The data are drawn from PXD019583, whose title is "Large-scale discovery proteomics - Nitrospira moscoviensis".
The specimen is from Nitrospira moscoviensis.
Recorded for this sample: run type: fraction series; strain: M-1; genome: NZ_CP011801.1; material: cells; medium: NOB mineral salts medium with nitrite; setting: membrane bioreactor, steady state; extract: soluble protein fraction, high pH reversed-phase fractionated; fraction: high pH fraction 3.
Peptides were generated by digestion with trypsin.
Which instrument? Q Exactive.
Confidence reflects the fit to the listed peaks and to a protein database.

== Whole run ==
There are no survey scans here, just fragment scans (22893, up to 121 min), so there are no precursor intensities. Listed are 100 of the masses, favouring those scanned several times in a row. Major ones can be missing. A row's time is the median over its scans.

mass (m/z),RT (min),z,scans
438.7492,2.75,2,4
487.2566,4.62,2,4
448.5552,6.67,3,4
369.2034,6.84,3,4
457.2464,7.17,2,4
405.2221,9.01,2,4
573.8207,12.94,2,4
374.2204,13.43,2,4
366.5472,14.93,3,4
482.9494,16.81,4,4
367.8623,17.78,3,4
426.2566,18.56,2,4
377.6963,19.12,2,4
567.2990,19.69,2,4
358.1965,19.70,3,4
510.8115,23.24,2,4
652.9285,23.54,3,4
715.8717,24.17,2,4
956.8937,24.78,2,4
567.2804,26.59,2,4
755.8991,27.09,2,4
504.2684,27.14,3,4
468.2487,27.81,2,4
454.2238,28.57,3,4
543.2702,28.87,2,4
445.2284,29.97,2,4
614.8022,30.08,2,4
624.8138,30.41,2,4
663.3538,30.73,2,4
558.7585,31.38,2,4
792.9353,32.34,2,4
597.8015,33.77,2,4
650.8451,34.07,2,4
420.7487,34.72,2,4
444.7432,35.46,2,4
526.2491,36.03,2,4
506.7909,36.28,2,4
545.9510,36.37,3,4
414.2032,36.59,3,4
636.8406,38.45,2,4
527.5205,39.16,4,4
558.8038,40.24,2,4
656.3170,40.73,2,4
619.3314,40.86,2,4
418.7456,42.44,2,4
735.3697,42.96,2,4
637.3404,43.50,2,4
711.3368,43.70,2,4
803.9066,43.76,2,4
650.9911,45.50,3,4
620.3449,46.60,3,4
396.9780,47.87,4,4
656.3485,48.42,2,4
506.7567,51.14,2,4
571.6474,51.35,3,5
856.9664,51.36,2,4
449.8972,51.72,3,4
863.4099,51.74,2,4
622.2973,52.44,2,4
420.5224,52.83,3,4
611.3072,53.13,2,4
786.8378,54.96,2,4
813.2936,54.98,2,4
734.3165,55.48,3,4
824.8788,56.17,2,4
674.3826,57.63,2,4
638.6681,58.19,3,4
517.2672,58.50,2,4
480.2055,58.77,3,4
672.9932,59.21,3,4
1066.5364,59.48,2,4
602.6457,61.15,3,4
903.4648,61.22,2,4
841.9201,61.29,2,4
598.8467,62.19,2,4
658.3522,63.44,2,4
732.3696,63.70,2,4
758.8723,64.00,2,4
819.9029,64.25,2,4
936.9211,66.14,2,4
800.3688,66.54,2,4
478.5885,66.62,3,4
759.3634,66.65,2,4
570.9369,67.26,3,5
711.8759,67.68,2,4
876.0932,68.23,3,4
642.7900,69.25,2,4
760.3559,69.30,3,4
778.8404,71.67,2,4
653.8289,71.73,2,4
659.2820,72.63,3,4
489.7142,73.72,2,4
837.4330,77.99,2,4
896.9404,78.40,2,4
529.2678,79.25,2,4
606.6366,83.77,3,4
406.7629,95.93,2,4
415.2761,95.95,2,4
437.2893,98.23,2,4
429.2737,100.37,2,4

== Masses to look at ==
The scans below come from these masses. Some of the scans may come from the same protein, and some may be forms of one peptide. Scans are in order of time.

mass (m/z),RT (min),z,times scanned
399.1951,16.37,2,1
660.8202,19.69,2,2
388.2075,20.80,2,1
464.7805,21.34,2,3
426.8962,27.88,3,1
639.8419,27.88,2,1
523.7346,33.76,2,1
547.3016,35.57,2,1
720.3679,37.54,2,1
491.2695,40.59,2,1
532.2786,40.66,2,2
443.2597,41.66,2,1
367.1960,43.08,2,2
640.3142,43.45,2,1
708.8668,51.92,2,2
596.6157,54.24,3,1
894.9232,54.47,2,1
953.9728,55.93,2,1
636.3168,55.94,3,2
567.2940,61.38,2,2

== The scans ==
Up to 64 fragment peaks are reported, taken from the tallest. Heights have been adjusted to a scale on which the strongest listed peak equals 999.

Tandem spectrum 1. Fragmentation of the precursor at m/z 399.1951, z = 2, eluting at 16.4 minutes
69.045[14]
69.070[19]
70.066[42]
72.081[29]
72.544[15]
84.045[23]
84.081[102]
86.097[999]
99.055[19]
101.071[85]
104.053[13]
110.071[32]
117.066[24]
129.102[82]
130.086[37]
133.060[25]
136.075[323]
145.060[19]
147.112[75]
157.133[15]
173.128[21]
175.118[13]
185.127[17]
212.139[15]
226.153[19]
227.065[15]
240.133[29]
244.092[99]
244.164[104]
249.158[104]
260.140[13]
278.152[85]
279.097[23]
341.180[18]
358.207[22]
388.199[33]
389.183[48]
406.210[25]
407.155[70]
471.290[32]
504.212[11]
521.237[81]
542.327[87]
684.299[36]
Ranking:
1. YDIAGMK [95%]
From: Uncharacterized protein (NITMOv2_1497, A0A0K2GAF8)
Fragment ions: imm(K-NH3) = 84.081 | imm(L/I) = 86.097 | imm(M) = 104.053 | y1-H2O+ = 129.102 | y1-NH3+ = 130.086 | imm(Y) = 136.075 | y1+ = 147.112 | int IA-CO = 157.133 | int IA = 185.127 | y2+ = 278.152 | b2+ = 279.097 | y4-H2O+ = 388.199 | y4-NH3+ = 389.183 | y4+ = 406.210

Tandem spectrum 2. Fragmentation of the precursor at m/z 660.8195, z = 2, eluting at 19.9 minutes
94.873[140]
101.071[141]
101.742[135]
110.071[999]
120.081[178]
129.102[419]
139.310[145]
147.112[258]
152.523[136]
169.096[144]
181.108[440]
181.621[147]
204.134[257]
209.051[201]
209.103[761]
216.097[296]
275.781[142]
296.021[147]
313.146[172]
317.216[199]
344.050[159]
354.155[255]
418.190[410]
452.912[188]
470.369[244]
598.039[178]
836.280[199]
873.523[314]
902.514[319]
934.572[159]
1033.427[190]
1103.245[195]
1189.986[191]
Ranking:
1. HAYTQAC[Carbamidomethyl]ATLGK [90%]
From: biotin--[biotin carboxyl-carrier protein] ligase (NITMOv2_2473, A0A0K2GD54)
Fragment ions: imm(Q) = 101.071 | imm(H) = 110.071 | y1-H2O+ = 129.102 | y1+ = 147.112 | a2+ = 181.108 | y2+ = 204.134 | b2+ = 209.103 | y3+ = 317.216 | b3-H2O+ = 354.155

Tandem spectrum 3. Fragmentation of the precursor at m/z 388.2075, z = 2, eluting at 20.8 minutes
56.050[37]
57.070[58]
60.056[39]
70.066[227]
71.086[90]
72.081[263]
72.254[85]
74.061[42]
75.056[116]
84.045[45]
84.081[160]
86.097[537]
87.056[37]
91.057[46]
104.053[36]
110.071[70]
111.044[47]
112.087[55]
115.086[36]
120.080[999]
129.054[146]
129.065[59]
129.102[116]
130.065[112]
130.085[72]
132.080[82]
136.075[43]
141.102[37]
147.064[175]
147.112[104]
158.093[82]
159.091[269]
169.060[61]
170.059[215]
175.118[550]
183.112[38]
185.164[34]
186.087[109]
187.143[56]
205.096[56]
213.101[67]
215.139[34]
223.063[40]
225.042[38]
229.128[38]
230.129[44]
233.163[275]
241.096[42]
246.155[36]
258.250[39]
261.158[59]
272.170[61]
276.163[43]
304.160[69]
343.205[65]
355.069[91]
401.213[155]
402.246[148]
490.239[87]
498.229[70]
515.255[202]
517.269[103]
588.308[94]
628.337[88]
Ranking:
1. FGVEPAR [99%]
From: DNA polymerase I (polA, A0A0K2GIU7)
Fragment ions: imm(P) = 70.066 | imm(V) = 72.081 | imm(E-H2O) = 84.045 | imm(R-NH3) = 112.087 | imm(F) = 120.080 | y1-NH3+ = 158.093 | y1+ = 175.118 | b2+ = 205.096 | y2-NH3+ = 229.128 | y2+ = 246.155 | b3+ = 304.160 | y3+ = 343.205 | y6+ = 628.337

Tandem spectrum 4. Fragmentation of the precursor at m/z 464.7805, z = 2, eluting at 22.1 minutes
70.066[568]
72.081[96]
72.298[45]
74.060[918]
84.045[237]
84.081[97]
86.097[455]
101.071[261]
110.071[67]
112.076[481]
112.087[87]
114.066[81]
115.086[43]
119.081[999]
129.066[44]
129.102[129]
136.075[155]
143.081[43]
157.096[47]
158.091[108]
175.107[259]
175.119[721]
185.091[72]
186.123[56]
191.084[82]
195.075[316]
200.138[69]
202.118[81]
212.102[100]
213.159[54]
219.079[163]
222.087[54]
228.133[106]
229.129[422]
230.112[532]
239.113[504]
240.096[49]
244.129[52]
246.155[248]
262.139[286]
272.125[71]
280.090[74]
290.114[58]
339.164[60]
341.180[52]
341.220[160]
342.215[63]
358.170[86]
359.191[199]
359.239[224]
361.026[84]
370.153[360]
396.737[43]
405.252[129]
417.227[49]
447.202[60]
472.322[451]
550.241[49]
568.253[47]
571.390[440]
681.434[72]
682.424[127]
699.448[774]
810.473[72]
Ranking:
1. TQQVLIAR [99%]
From: RNA polymerase, sigma-54 (Sigma N) factor (rpoN, A0A0K2G9L8)
Fragment ions: imm(V) = 72.081 | a1+ = 74.060 | imm(Q-NH3) = 84.045 | imm(L/I) = 86.097 | imm(Q) = 101.071 | imm(R-NH3) = 112.087 | y1-NH3+ = 158.091 | y1+ = 175.119 | int QV-CO = 200.138 | a2+ = 202.118 | b2-H2O+ = 212.102 | int VL = 213.159 | int QV = 228.133 | y2-NH3+ = 229.129 | b2+ = 230.112 | y2+ = 246.155 | y3-NH3+ = 342.215 | b3+ = 358.170 | y3+ = 359.239 | y4+ = 472.322 | y5+ = 571.390 | y6-NH3+ = 682.424 | y6+ = 699.448 | y7-NH3+ = 810.473

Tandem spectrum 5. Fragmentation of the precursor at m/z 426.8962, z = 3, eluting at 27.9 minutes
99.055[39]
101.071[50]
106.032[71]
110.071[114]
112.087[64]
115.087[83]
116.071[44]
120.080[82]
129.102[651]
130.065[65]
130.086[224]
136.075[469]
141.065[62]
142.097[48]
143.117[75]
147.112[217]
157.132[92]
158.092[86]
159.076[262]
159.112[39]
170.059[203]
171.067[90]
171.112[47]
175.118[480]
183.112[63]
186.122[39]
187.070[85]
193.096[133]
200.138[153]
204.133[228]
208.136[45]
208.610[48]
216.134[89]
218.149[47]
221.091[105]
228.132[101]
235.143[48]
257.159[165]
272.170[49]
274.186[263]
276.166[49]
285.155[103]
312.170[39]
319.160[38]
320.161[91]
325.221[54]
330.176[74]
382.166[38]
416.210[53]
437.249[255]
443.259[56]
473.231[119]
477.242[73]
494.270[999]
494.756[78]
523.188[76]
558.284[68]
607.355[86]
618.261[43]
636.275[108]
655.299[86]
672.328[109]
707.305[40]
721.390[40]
Ranking:
1. SKNIDNLGYVR [99%]
From: Carboxy-terminal-processing protease (ctpA, A0A0K2GG72)
Fragment ions: imm(R-NH3) = 112.087 | imm(Y) = 136.075 | int LG-CO = 143.117 | y1-NH3+ = 158.092 | int LG = 171.112 | y1+ = 175.118 | int GY-CO = 193.096 | int NI-CO = 200.138 | b2+ = 216.134 | int GY = 221.091 | int NI = 228.132 | y2-NH3+ = 257.159 | y2+ = 274.186 | int NLG = 285.155 | int GYV = 320.161 | b3+ = 330.176 | y3+ = 437.249 | b4+ = 443.259 | y4-NH3+ = 477.242 | y4+ = 494.270 | b5+ = 558.284 | y5+ = 607.355 | b6-NH3+ = 655.299 | b6+ = 672.328 | y6+ = 721.390

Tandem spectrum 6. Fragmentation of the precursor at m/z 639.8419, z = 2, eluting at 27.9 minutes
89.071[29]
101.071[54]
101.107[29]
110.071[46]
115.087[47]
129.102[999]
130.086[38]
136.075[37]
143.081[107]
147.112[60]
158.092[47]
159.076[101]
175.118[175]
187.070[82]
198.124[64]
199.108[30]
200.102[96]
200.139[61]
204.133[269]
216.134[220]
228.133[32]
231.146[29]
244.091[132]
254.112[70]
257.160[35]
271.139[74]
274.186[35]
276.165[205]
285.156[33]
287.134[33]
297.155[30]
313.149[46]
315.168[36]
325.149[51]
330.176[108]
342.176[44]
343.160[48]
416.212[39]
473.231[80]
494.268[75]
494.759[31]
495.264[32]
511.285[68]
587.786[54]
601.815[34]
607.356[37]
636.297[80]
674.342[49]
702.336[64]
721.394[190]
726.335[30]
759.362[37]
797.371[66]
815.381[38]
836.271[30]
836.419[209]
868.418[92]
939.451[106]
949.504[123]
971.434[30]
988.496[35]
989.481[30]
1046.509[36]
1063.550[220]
Same neutral mass as scan 5, at another charge and at about the same time. Shared peaks include that scan's b2+, b3+, y1+, y2+, y4+, y5+ and y6+.
Ranking:
1. SKNIDNLGYVR [99%]
From: Carboxy-terminal-processing protease (ctpA, A0A0K2GG72)
Fragment ions: imm(K) = 101.107 | imm(Y) = 136.075 | y1-NH3+ = 158.092 | y1+ = 175.118 | b2-H2O+ = 198.124 | b2-NH3+ = 199.108 | b2+ = 216.134 | y2-NH3+ = 257.160 | y2+ = 274.186 | int NLG = 285.156 | b3-NH3+ = 313.149 | b3+ = 330.176 | int NID = 343.160 | y4+ = 494.268 | y5+ = 607.356 | y6+ = 721.394 | y7+ = 836.419 | y8+ = 949.504 | y9+ = 1063.550
Probably mixed in: AAAQAAATFSDTR/2 at m/z 640.81, with b2+ = 143.081 | y2+ = 276.165 | b4+ = 342.176 | y6+ = 726.335 | y7+ = 797.371 | y8+ = 868.418 | y9+ = 939.451

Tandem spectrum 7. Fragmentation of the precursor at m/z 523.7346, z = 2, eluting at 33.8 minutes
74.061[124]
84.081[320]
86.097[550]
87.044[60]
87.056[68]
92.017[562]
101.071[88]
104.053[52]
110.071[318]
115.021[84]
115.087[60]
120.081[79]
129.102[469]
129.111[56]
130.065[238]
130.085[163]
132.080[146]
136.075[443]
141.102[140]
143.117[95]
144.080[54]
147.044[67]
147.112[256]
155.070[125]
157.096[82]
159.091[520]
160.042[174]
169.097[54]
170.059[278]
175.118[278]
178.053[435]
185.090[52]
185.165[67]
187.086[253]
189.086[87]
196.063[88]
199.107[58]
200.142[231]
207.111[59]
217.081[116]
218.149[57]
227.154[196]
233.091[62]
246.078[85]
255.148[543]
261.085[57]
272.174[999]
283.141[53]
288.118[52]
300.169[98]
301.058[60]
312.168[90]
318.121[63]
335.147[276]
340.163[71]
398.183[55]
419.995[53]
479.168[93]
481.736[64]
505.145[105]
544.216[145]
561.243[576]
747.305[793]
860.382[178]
Ranking:
1. WIGEPEC[Carbamidomethyl]R [90%]
From: DNA polymerase I (polA, A0A0K2GIU7)
Fragment ions: imm(L/I) = 86.097 | imm(R) = 129.111 | imm(W) = 159.091 | y1+ = 175.118 | a2+ = 272.174 | b2+ = 300.169 | y2-NH3+ = 318.121 | y2+ = 335.147 | y4-NH3+ = 544.216 | y4+ = 561.243 | y6+ = 747.305 | y7+ = 860.382

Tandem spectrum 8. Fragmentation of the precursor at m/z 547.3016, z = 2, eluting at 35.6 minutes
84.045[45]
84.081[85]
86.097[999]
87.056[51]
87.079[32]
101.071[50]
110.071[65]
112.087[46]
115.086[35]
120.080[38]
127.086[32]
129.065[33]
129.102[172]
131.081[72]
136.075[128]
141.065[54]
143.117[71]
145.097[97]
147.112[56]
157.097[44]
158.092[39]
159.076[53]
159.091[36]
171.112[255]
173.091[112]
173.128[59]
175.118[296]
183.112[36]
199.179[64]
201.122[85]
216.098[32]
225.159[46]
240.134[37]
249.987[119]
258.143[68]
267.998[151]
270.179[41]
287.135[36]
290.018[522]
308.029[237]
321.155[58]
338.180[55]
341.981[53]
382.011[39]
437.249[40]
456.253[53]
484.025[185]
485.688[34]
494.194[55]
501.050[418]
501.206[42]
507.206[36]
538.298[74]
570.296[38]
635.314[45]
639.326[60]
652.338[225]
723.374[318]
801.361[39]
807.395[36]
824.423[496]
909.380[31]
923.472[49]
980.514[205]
Ranking:
1. LGVTANTVYR [99%]
From: HTH cro/C1-type domain-containing protein (NITMOv2_1394, A0A0K2GA19)
Fragment ions: imm(L/I) = 86.097 | imm(N) = 87.056 | imm(R-NH3) = 112.087 | int GV-CO = 129.102 | imm(Y) = 136.075 | a2+ = 143.117 | int TA-CO = 145.097 | int GV = 157.097 | y1-NH3+ = 158.092 | b2+ = 171.112 | int TA = 173.091 | int VT-CO = 173.128 | y1+ = 175.118 | int VT-H2O = 183.112 | int VT = 201.122 | int NT = 216.098 | int GVT-H2O = 240.134 | int GVT = 258.143 | b3+ = 270.179 | int TAN = 287.135 | y2-NH3+ = 321.155 | y2+ = 338.180 | y3+ = 437.249 | y4+ = 538.298 | y5-NH3+ = 635.314 | y5+ = 652.338 | y6+ = 723.374 | y7-NH3+ = 807.395 | y7+ = 824.423 | y9+ = 980.514

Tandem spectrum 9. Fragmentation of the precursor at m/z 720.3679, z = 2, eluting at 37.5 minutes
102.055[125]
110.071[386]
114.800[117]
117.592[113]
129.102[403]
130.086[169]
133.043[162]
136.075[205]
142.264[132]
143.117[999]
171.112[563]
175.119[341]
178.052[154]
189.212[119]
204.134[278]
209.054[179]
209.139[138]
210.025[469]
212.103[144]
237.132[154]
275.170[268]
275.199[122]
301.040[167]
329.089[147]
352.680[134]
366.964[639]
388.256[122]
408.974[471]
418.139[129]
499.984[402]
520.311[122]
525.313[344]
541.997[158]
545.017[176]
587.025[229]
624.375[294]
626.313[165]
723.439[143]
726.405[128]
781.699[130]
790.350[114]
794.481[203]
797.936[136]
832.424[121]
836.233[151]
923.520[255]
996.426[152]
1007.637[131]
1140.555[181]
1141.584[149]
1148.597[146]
Ranking:
1. AVEGC[Carbamidomethyl]EAVVHLAGK [99%]
From: Putative NAD-dependent epimerase/dehydratase (NITMOv2_3486, A0A0K2GFZ6)
Fragment ions: imm(E) = 102.055 | imm(H) = 110.071 | y1-H2O+ = 129.102 | y1-NH3+ = 130.086 | imm(C(cam)) = 133.043 | a2+ = 143.117 | b2+ = 171.112 | y2+ = 204.134 | y3+ = 275.170 | y4+ = 388.256 | int GC[Carbamidomethyl]EA = 418.139 | y5+ = 525.313 | y6+ = 624.375 | y12-H2O++ = 626.313 | y7+ = 723.439 | y8+ = 794.481 | y9+ = 923.520

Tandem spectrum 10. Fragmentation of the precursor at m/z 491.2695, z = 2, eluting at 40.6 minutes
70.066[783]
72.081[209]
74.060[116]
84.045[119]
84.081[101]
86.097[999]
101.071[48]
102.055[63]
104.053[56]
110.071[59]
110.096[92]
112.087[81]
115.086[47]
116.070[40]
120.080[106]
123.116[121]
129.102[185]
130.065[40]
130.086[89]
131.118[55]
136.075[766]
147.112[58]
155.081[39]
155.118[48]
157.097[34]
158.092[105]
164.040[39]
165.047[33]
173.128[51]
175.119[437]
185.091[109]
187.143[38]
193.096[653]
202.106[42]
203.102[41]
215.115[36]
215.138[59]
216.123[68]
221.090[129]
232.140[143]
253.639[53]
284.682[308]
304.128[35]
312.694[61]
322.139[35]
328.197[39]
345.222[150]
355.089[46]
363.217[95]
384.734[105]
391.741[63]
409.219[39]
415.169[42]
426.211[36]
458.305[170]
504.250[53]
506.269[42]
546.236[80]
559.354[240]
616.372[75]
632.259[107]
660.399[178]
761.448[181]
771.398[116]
Ranking:
1. GYTTTILGR [99%]
From: DNA polymerase I (polA, A0A0K2GIU7)
Fragment ions: imm(T) = 74.060 | imm(L/I) = 86.097 | imm(R-NH3) = 112.087 | imm(Y) = 136.075 | y1-NH3+ = 158.092 | y1+ = 175.119 | int TT-H2O = 185.091 | int TI-CO = 187.143 | a2+ = 193.096 | int TT = 203.102 | y2-NH3+ = 215.115 | int TI = 215.138 | b2+ = 221.090 | y2+ = 232.140 | b3-H2O+ = 304.128 | b3+ = 322.139 | y3-NH3+ = 328.197 | y3+ = 345.222 | y4+ = 458.305 | y5+ = 559.354 | y6+ = 660.399 | y7+ = 761.448

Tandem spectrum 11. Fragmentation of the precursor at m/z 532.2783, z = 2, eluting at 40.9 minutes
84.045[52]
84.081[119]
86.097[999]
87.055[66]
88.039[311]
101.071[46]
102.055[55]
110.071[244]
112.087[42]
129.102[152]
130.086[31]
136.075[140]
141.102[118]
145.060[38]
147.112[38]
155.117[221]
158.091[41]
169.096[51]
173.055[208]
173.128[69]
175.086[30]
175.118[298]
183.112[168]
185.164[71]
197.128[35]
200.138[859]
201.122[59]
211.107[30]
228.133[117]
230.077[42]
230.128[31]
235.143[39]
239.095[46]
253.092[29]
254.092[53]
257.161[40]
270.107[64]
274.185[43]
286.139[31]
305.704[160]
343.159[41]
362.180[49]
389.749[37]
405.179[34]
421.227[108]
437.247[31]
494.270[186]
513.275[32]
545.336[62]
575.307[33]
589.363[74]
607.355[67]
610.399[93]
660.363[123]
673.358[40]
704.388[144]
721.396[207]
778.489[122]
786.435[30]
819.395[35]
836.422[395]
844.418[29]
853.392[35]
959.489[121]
Against scan 5, the neutral mass is about 215.12 Da lighter. Recurring here: that scan's y1+, y2+, y3+, y4+, y5+ and y6+. Moved by the same mass: that scan's b4+ to 228.133 (b2+ here), b5+ to 343.159 (b3+ here).
Ranking:
1. NIDNLGYVR [99%]
From: Carboxy-terminal-processing protease (ctpA, A0A0K2GG72)
Fragment ions: imm(L/I) = 86.097 | a1+ = 87.055 | imm(D) = 88.039 | imm(R-NH3) = 112.087 | imm(Y) = 136.075 | y1-NH3+ = 158.091 | y1+ = 175.118 | a2+ = 200.138 | b2-NH3+ = 211.107 | b2+ = 228.133 | int DN = 230.077 | y2-NH3+ = 257.161 | y2+ = 274.185 | b3+ = 343.159 | y3+ = 437.247 | y4+ = 494.270 | y5+ = 607.355 | y6+ = 721.396 | y7-NH3+ = 819.395 | y7+ = 836.422

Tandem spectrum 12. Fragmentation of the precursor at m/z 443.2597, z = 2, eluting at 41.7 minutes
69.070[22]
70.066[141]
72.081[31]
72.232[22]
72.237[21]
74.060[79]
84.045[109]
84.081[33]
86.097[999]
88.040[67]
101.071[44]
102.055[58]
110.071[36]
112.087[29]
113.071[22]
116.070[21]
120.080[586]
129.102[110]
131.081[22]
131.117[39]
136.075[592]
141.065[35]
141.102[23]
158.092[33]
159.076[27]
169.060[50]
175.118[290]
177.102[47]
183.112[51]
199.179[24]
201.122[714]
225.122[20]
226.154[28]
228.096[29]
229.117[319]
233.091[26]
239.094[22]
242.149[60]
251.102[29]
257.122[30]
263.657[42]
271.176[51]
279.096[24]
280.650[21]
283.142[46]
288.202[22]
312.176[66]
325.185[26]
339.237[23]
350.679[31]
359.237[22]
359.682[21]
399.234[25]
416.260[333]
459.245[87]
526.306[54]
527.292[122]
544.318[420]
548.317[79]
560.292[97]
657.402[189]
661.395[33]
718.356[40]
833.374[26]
Ranking:
1. DLIQGAIR [99%]
From: Carboxy-terminal-processing protease (ctpA, A0A0K2GG72)
Fragment ions: imm(Q-NH3) = 84.045 | imm(L/I) = 86.097 | a1+ = 88.040 | imm(Q) = 101.071 | imm(R-NH3) = 112.087 | y1-NH3+ = 158.092 | y1+ = 175.118 | a2+ = 201.122 | b2+ = 229.117 | int IQ = 242.149 | int QGA = 257.122 | y2-NH3+ = 271.176 | y2+ = 288.202 | y3+ = 359.237 | y4-NH3+ = 399.234 | y4+ = 416.260 | y5+ = 544.318 | y6+ = 657.402

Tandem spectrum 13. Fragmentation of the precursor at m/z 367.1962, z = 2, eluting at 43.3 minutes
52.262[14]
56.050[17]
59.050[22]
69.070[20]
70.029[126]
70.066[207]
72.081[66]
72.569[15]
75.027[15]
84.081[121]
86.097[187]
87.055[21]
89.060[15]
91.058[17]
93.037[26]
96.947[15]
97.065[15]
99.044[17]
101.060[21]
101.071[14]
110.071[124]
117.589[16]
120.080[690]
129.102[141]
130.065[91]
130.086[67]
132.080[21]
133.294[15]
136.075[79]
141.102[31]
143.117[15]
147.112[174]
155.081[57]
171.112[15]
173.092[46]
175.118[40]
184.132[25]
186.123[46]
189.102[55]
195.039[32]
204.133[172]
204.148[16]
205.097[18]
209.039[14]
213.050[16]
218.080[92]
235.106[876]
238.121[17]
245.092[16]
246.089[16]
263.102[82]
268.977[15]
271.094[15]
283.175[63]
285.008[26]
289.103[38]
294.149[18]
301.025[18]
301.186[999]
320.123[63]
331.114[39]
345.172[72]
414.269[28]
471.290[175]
Ranking: unknown

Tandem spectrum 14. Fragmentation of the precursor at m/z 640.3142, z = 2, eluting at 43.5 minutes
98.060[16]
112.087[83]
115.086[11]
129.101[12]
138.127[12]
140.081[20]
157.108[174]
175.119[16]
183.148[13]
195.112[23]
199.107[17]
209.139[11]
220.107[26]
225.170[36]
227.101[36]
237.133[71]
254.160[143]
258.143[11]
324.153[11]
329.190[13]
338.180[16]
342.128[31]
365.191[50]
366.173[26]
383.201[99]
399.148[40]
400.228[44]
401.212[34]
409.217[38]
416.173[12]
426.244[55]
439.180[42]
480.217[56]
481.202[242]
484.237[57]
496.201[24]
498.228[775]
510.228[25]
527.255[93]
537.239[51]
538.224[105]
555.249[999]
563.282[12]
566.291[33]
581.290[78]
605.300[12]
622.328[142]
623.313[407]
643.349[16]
Ranking:
1. SDSFTVTNVPGR [90%]
From: DNA ligase (ATP) (ykoU, A0A0K2GDN5)
Fragment ions: imm(R-NH3) = 112.087 | y1-H2O+ = 157.108 | y1+ = 175.119 | y3+ = 329.190 | b5+ = 538.224 | y6+ = 643.349

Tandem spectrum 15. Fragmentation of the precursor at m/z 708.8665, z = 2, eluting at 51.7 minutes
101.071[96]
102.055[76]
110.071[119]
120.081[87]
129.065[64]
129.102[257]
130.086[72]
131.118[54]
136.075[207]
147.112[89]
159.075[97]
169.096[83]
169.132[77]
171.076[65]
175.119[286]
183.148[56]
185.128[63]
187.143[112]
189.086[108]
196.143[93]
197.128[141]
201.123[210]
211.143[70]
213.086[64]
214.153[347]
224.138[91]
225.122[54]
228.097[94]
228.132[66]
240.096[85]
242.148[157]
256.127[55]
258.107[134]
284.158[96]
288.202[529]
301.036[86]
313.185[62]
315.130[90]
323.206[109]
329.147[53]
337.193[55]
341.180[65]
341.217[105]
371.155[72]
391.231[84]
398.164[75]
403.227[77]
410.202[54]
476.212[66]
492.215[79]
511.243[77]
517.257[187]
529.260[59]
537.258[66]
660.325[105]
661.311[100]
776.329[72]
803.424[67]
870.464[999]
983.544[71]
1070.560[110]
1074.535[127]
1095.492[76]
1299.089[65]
Ranking:
1. TSSASLPLAADDIR [99%]
From: biotin--[biotin carboxyl-carrier protein] ligase (NITMOv2_2473, A0A0K2GD54)
Fragment ions: b2-H2O+ = 171.076 | y1+ = 175.119 | b2+ = 189.086 | b3-H2O+ = 258.107 | y2+ = 288.202 | b4-H2O+ = 329.147 | y3+ = 403.227 | b6-H2O+ = 529.260 | y6+ = 660.325 | y8+ = 870.464 | y9+ = 983.544

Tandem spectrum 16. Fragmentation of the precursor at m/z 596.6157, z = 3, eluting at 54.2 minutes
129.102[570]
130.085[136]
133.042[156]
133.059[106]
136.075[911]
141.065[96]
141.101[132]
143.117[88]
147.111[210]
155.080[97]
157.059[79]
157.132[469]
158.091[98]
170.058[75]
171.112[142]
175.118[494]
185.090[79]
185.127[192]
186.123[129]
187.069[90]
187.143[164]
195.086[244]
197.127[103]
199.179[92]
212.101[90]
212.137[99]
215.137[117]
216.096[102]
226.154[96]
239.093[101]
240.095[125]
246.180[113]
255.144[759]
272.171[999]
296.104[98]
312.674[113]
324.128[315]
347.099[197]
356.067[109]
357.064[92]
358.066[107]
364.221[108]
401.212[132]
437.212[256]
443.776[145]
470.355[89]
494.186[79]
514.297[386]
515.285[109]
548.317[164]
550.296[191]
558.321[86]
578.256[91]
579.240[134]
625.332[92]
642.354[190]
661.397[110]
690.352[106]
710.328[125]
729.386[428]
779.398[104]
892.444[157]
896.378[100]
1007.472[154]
Ranking:
1. GHELLC[Carbamidomethyl]ADYSQIEPR [99%]
From: DNA polymerase I (polA, A0A0K2GIU7)
Fragment ions: imm(C(cam)) = 133.042 | imm(Y) = 136.075 | y1-NH3+ = 158.091 | y1+ = 175.118 | int AD = 187.069 | b2+ = 195.086 | int SQ = 216.096 | y2-NH3+ = 255.144 | y2+ = 272.171 | y5-H2O++ = 312.674 | b3+ = 324.128 | int C[Carbamidomethyl]AD = 347.099 | y3+ = 401.212 | b4+ = 437.212 | int DYSQ = 494.186 | y4+ = 514.297 | b5+ = 550.296 | y5-NH3+ = 625.332 | y5+ = 642.354 | b6+ = 710.328 | y6+ = 729.386 | y7+ = 892.444 | b8+ = 896.378 | y8+ = 1007.472

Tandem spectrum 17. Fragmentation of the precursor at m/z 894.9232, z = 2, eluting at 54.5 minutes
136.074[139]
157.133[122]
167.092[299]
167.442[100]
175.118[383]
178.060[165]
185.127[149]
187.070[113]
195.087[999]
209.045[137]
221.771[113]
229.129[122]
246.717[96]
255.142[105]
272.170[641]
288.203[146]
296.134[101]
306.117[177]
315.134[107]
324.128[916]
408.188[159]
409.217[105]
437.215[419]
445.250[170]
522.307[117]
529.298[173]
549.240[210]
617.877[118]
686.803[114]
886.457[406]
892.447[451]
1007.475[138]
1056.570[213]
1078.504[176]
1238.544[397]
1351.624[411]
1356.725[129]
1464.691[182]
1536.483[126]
Ranking:
1. GHELLC[Carbamidomethyl]ADYSQIEPR as its M+1 isotope [99%]
From: DNA polymerase I (polA, A0A0K2GIU7)
Fragment ions: imm(Y) = 136.074 | a2+ = 167.092 | y1+ = 175.118 | int AD = 187.070 | b2+ = 195.087 | y2-NH3+ = 255.142 | y2+ = 272.170 | a3+ = 296.134 | b3-H2O+ = 306.117 | b3+ = 324.128 | a4+ = 409.217 | b4+ = 437.215 | y7+ = 892.447 | y8+ = 1007.475 | y9+ = 1078.504 | y10+ = 1238.544 | y11+ = 1351.624 | y12+ = 1464.691

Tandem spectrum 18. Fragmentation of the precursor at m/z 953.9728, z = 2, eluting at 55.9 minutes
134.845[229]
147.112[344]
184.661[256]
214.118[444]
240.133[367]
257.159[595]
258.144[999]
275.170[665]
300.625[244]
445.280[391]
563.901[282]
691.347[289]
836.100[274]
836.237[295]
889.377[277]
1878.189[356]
Ranking:
1. VNDDTTKDLTLMDAVQK [90%]
From: Carboxy-terminal-processing protease (ctpA, A0A0K2GG72)
Fragment ions: y1+ = 147.112 | b2+ = 214.118 | y2-H2O+ = 257.159 | y2-NH3+ = 258.144 | y2+ = 275.170 | y4+ = 445.280 | y6+ = 691.347 | b8+ = 889.377

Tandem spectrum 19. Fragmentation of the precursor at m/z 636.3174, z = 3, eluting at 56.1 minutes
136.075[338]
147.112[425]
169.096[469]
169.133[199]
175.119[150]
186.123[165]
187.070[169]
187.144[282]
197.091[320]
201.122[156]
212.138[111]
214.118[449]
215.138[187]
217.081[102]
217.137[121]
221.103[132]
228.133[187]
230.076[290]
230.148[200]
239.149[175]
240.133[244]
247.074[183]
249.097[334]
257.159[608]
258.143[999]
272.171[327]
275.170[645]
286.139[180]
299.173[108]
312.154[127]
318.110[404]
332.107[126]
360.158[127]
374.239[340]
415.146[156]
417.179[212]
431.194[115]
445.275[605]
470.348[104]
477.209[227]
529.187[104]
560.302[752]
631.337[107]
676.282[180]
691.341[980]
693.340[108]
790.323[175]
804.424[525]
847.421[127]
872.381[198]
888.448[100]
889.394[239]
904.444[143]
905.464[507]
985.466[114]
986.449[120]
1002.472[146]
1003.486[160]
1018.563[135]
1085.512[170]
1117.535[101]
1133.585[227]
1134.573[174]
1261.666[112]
Same neutral mass as scan 18, at another charge and at about the same time. Shared peaks include that scan's b2+, b8+, y1+, y2+, y4+ and y6+.
Ranking:
1. VNDDTTKDLTLMDAVQK [99%]
From: Carboxy-terminal-processing protease (ctpA, A0A0K2GG72)
Fragment ions: y1+ = 147.112 | a2+ = 186.123 | int DA = 187.070 | int LT-CO = 187.144 | b2-NH3+ = 197.091 | int TK-H2O = 212.138 | b2+ = 214.118 | int LT = 215.138 | int DT = 217.081 | int VQ = 228.133 | int ND = 230.076 | int TK = 230.148 | int MD = 247.074 | y2-H2O+ = 257.159 | y2-NH3+ = 258.143 | y2+ = 275.170 | int DAV = 286.139 | int MDA = 318.110 | int DDT = 332.107 | int LMD = 360.158 | y3+ = 374.239 | int MDAV = 417.179 | int LMDA = 431.194 | y4+ = 445.275 | y5+ = 560.302 | y11++ = 631.337 | y6+ = 691.341 | y7+ = 804.424 | y15++ = 847.421 | y8-NH3+ = 888.448 | b8+ = 889.394 | y16++ = 904.444 | y8+ = 905.464 | b9+ = 1002.472 | y9+ = 1018.563 | b10-H2O+ = 1085.512 | y10+ = 1133.585 | y11+ = 1261.666

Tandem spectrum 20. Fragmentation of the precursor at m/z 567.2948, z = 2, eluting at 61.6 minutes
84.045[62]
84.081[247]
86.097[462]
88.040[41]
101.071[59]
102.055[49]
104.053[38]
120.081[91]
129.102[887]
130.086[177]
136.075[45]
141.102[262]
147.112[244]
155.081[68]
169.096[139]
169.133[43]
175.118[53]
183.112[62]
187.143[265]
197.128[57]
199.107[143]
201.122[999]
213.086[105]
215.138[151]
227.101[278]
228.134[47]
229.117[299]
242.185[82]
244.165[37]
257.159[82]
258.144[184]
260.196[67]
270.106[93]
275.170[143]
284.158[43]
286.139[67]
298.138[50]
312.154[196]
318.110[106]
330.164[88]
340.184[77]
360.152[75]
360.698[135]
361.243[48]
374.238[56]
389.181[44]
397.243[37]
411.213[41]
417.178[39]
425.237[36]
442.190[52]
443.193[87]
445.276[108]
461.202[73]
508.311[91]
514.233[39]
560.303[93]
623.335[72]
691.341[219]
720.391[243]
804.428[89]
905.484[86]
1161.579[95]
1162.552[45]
Relative to scan 19, the neutral mass is about 773.36 Da lighter. Recurring here: scan 19's y1+, y2+, y3+, y4+, y5+, y6+ and y7+. Moved by the same mass: scan 19's b9+ to 229.117 (b2+ here).
Ranking:
1. DLTLMDAVQK [99%]
From: Carboxy-terminal-processing protease (ctpA, A0A0K2GG72)
Fragment ions: imm(Q-NH3) = 84.045 | imm(K-NH3) = 84.081 | imm(L/I) = 86.097 | a1+ = 88.040 | imm(Q) = 101.071 | imm(M) = 104.053 | y1-H2O+ = 129.102 | y1-NH3+ = 130.086 | y1+ = 147.112 | int LT-CO = 187.143 | int LT-H2O = 197.128 | a2+ = 201.122 | int LT = 215.138 | int VQ = 228.134 | b2+ = 229.117 | y2-H2O+ = 257.159 | y2-NH3+ = 258.144 | y2+ = 275.170 | int DAV = 286.139 | b3-H2O+ = 312.154 | int MDA = 318.110 | b3+ = 330.164 | y3+ = 374.238 | int MDAV = 417.178 | b4-H2O+ = 425.237 | y4+ = 445.276 | int TLMD = 461.202 | y5+ = 560.303 | y6+ = 691.341 | y7+ = 804.428

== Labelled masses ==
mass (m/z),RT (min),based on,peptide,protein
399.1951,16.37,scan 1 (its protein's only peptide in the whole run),YDIAGMK,Uncharacterized protein (A0A0K2GAF8) (rests on one peptide)
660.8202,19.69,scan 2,HAYTQAC[Carbamidomethyl]ATLGK,biotin--[biotin carboxyl-carrier protein] ligase (A0A0K2GD54)
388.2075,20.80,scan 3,FGVEPAR,polA
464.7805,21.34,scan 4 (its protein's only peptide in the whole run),TQQVLIAR,rpoN (rests on one peptide)
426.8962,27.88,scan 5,SKNIDNLGYVR,ctpA
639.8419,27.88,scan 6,SKNIDNLGYVR,ctpA
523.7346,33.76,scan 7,WIGEPEC[Carbamidomethyl]R,polA
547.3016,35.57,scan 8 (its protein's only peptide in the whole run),LGVTANTVYR,HTH cro/C1-type domain-containing protein (A0A0K2GA19) (rests on one peptide)
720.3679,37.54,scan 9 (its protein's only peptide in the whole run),AVEGC[Carbamidomethyl]EAVVHLAGK,Putative NAD-dependent epimerase/dehydratase (A0A0K2GFZ6) (rests on one peptide)
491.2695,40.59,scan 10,GYTTTILGR,polA
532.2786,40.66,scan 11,NIDNLGYVR,ctpA
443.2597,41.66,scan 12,DLIQGAIR,ctpA
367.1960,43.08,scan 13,no label,-
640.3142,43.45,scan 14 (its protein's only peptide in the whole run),SDSFTVTNVPGR,ykoU (rests on one peptide)
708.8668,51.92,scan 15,TSSASLPLAADDIR,biotin--[biotin carboxyl-carrier protein] ligase (A0A0K2GD54)
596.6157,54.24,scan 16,GHELLC[Carbamidomethyl]ADYSQIEPR,polA
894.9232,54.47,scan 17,GHELLC[Carbamidomethyl]ADYSQIEPR as its M+1 isotope,polA
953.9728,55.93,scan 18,VNDDTTKDLTLMDAVQK,ctpA
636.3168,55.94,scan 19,VNDDTTKDLTLMDAVQK,ctpA
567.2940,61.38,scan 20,DLTLMDAVQK,ctpA

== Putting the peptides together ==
- Scans 2 and 15: 2 peptides of biotin--[biotin carboxyl-carrier protein] ligase (NITMOv2_2473, A0A0K2GD54). These scans cover residues 2-15 and 216-227 of its 280 residues.
- Scans 3, 7, 10, 16 and 17: 4 peptides of DNA polymerase I (polA, A0A0K2GIU7). These scans cover residues 154-161, 164-170, 644-658 and 759-767 of its 878 residues.
- Scans 5, 6, 11, 12, 18, 19 and 20: 5 peptides of Carboxy-terminal-processing protease (ctpA, A0A0K2GG72). These scans cover residues 65-72, 140-156 and 194-204 of its 442 residues.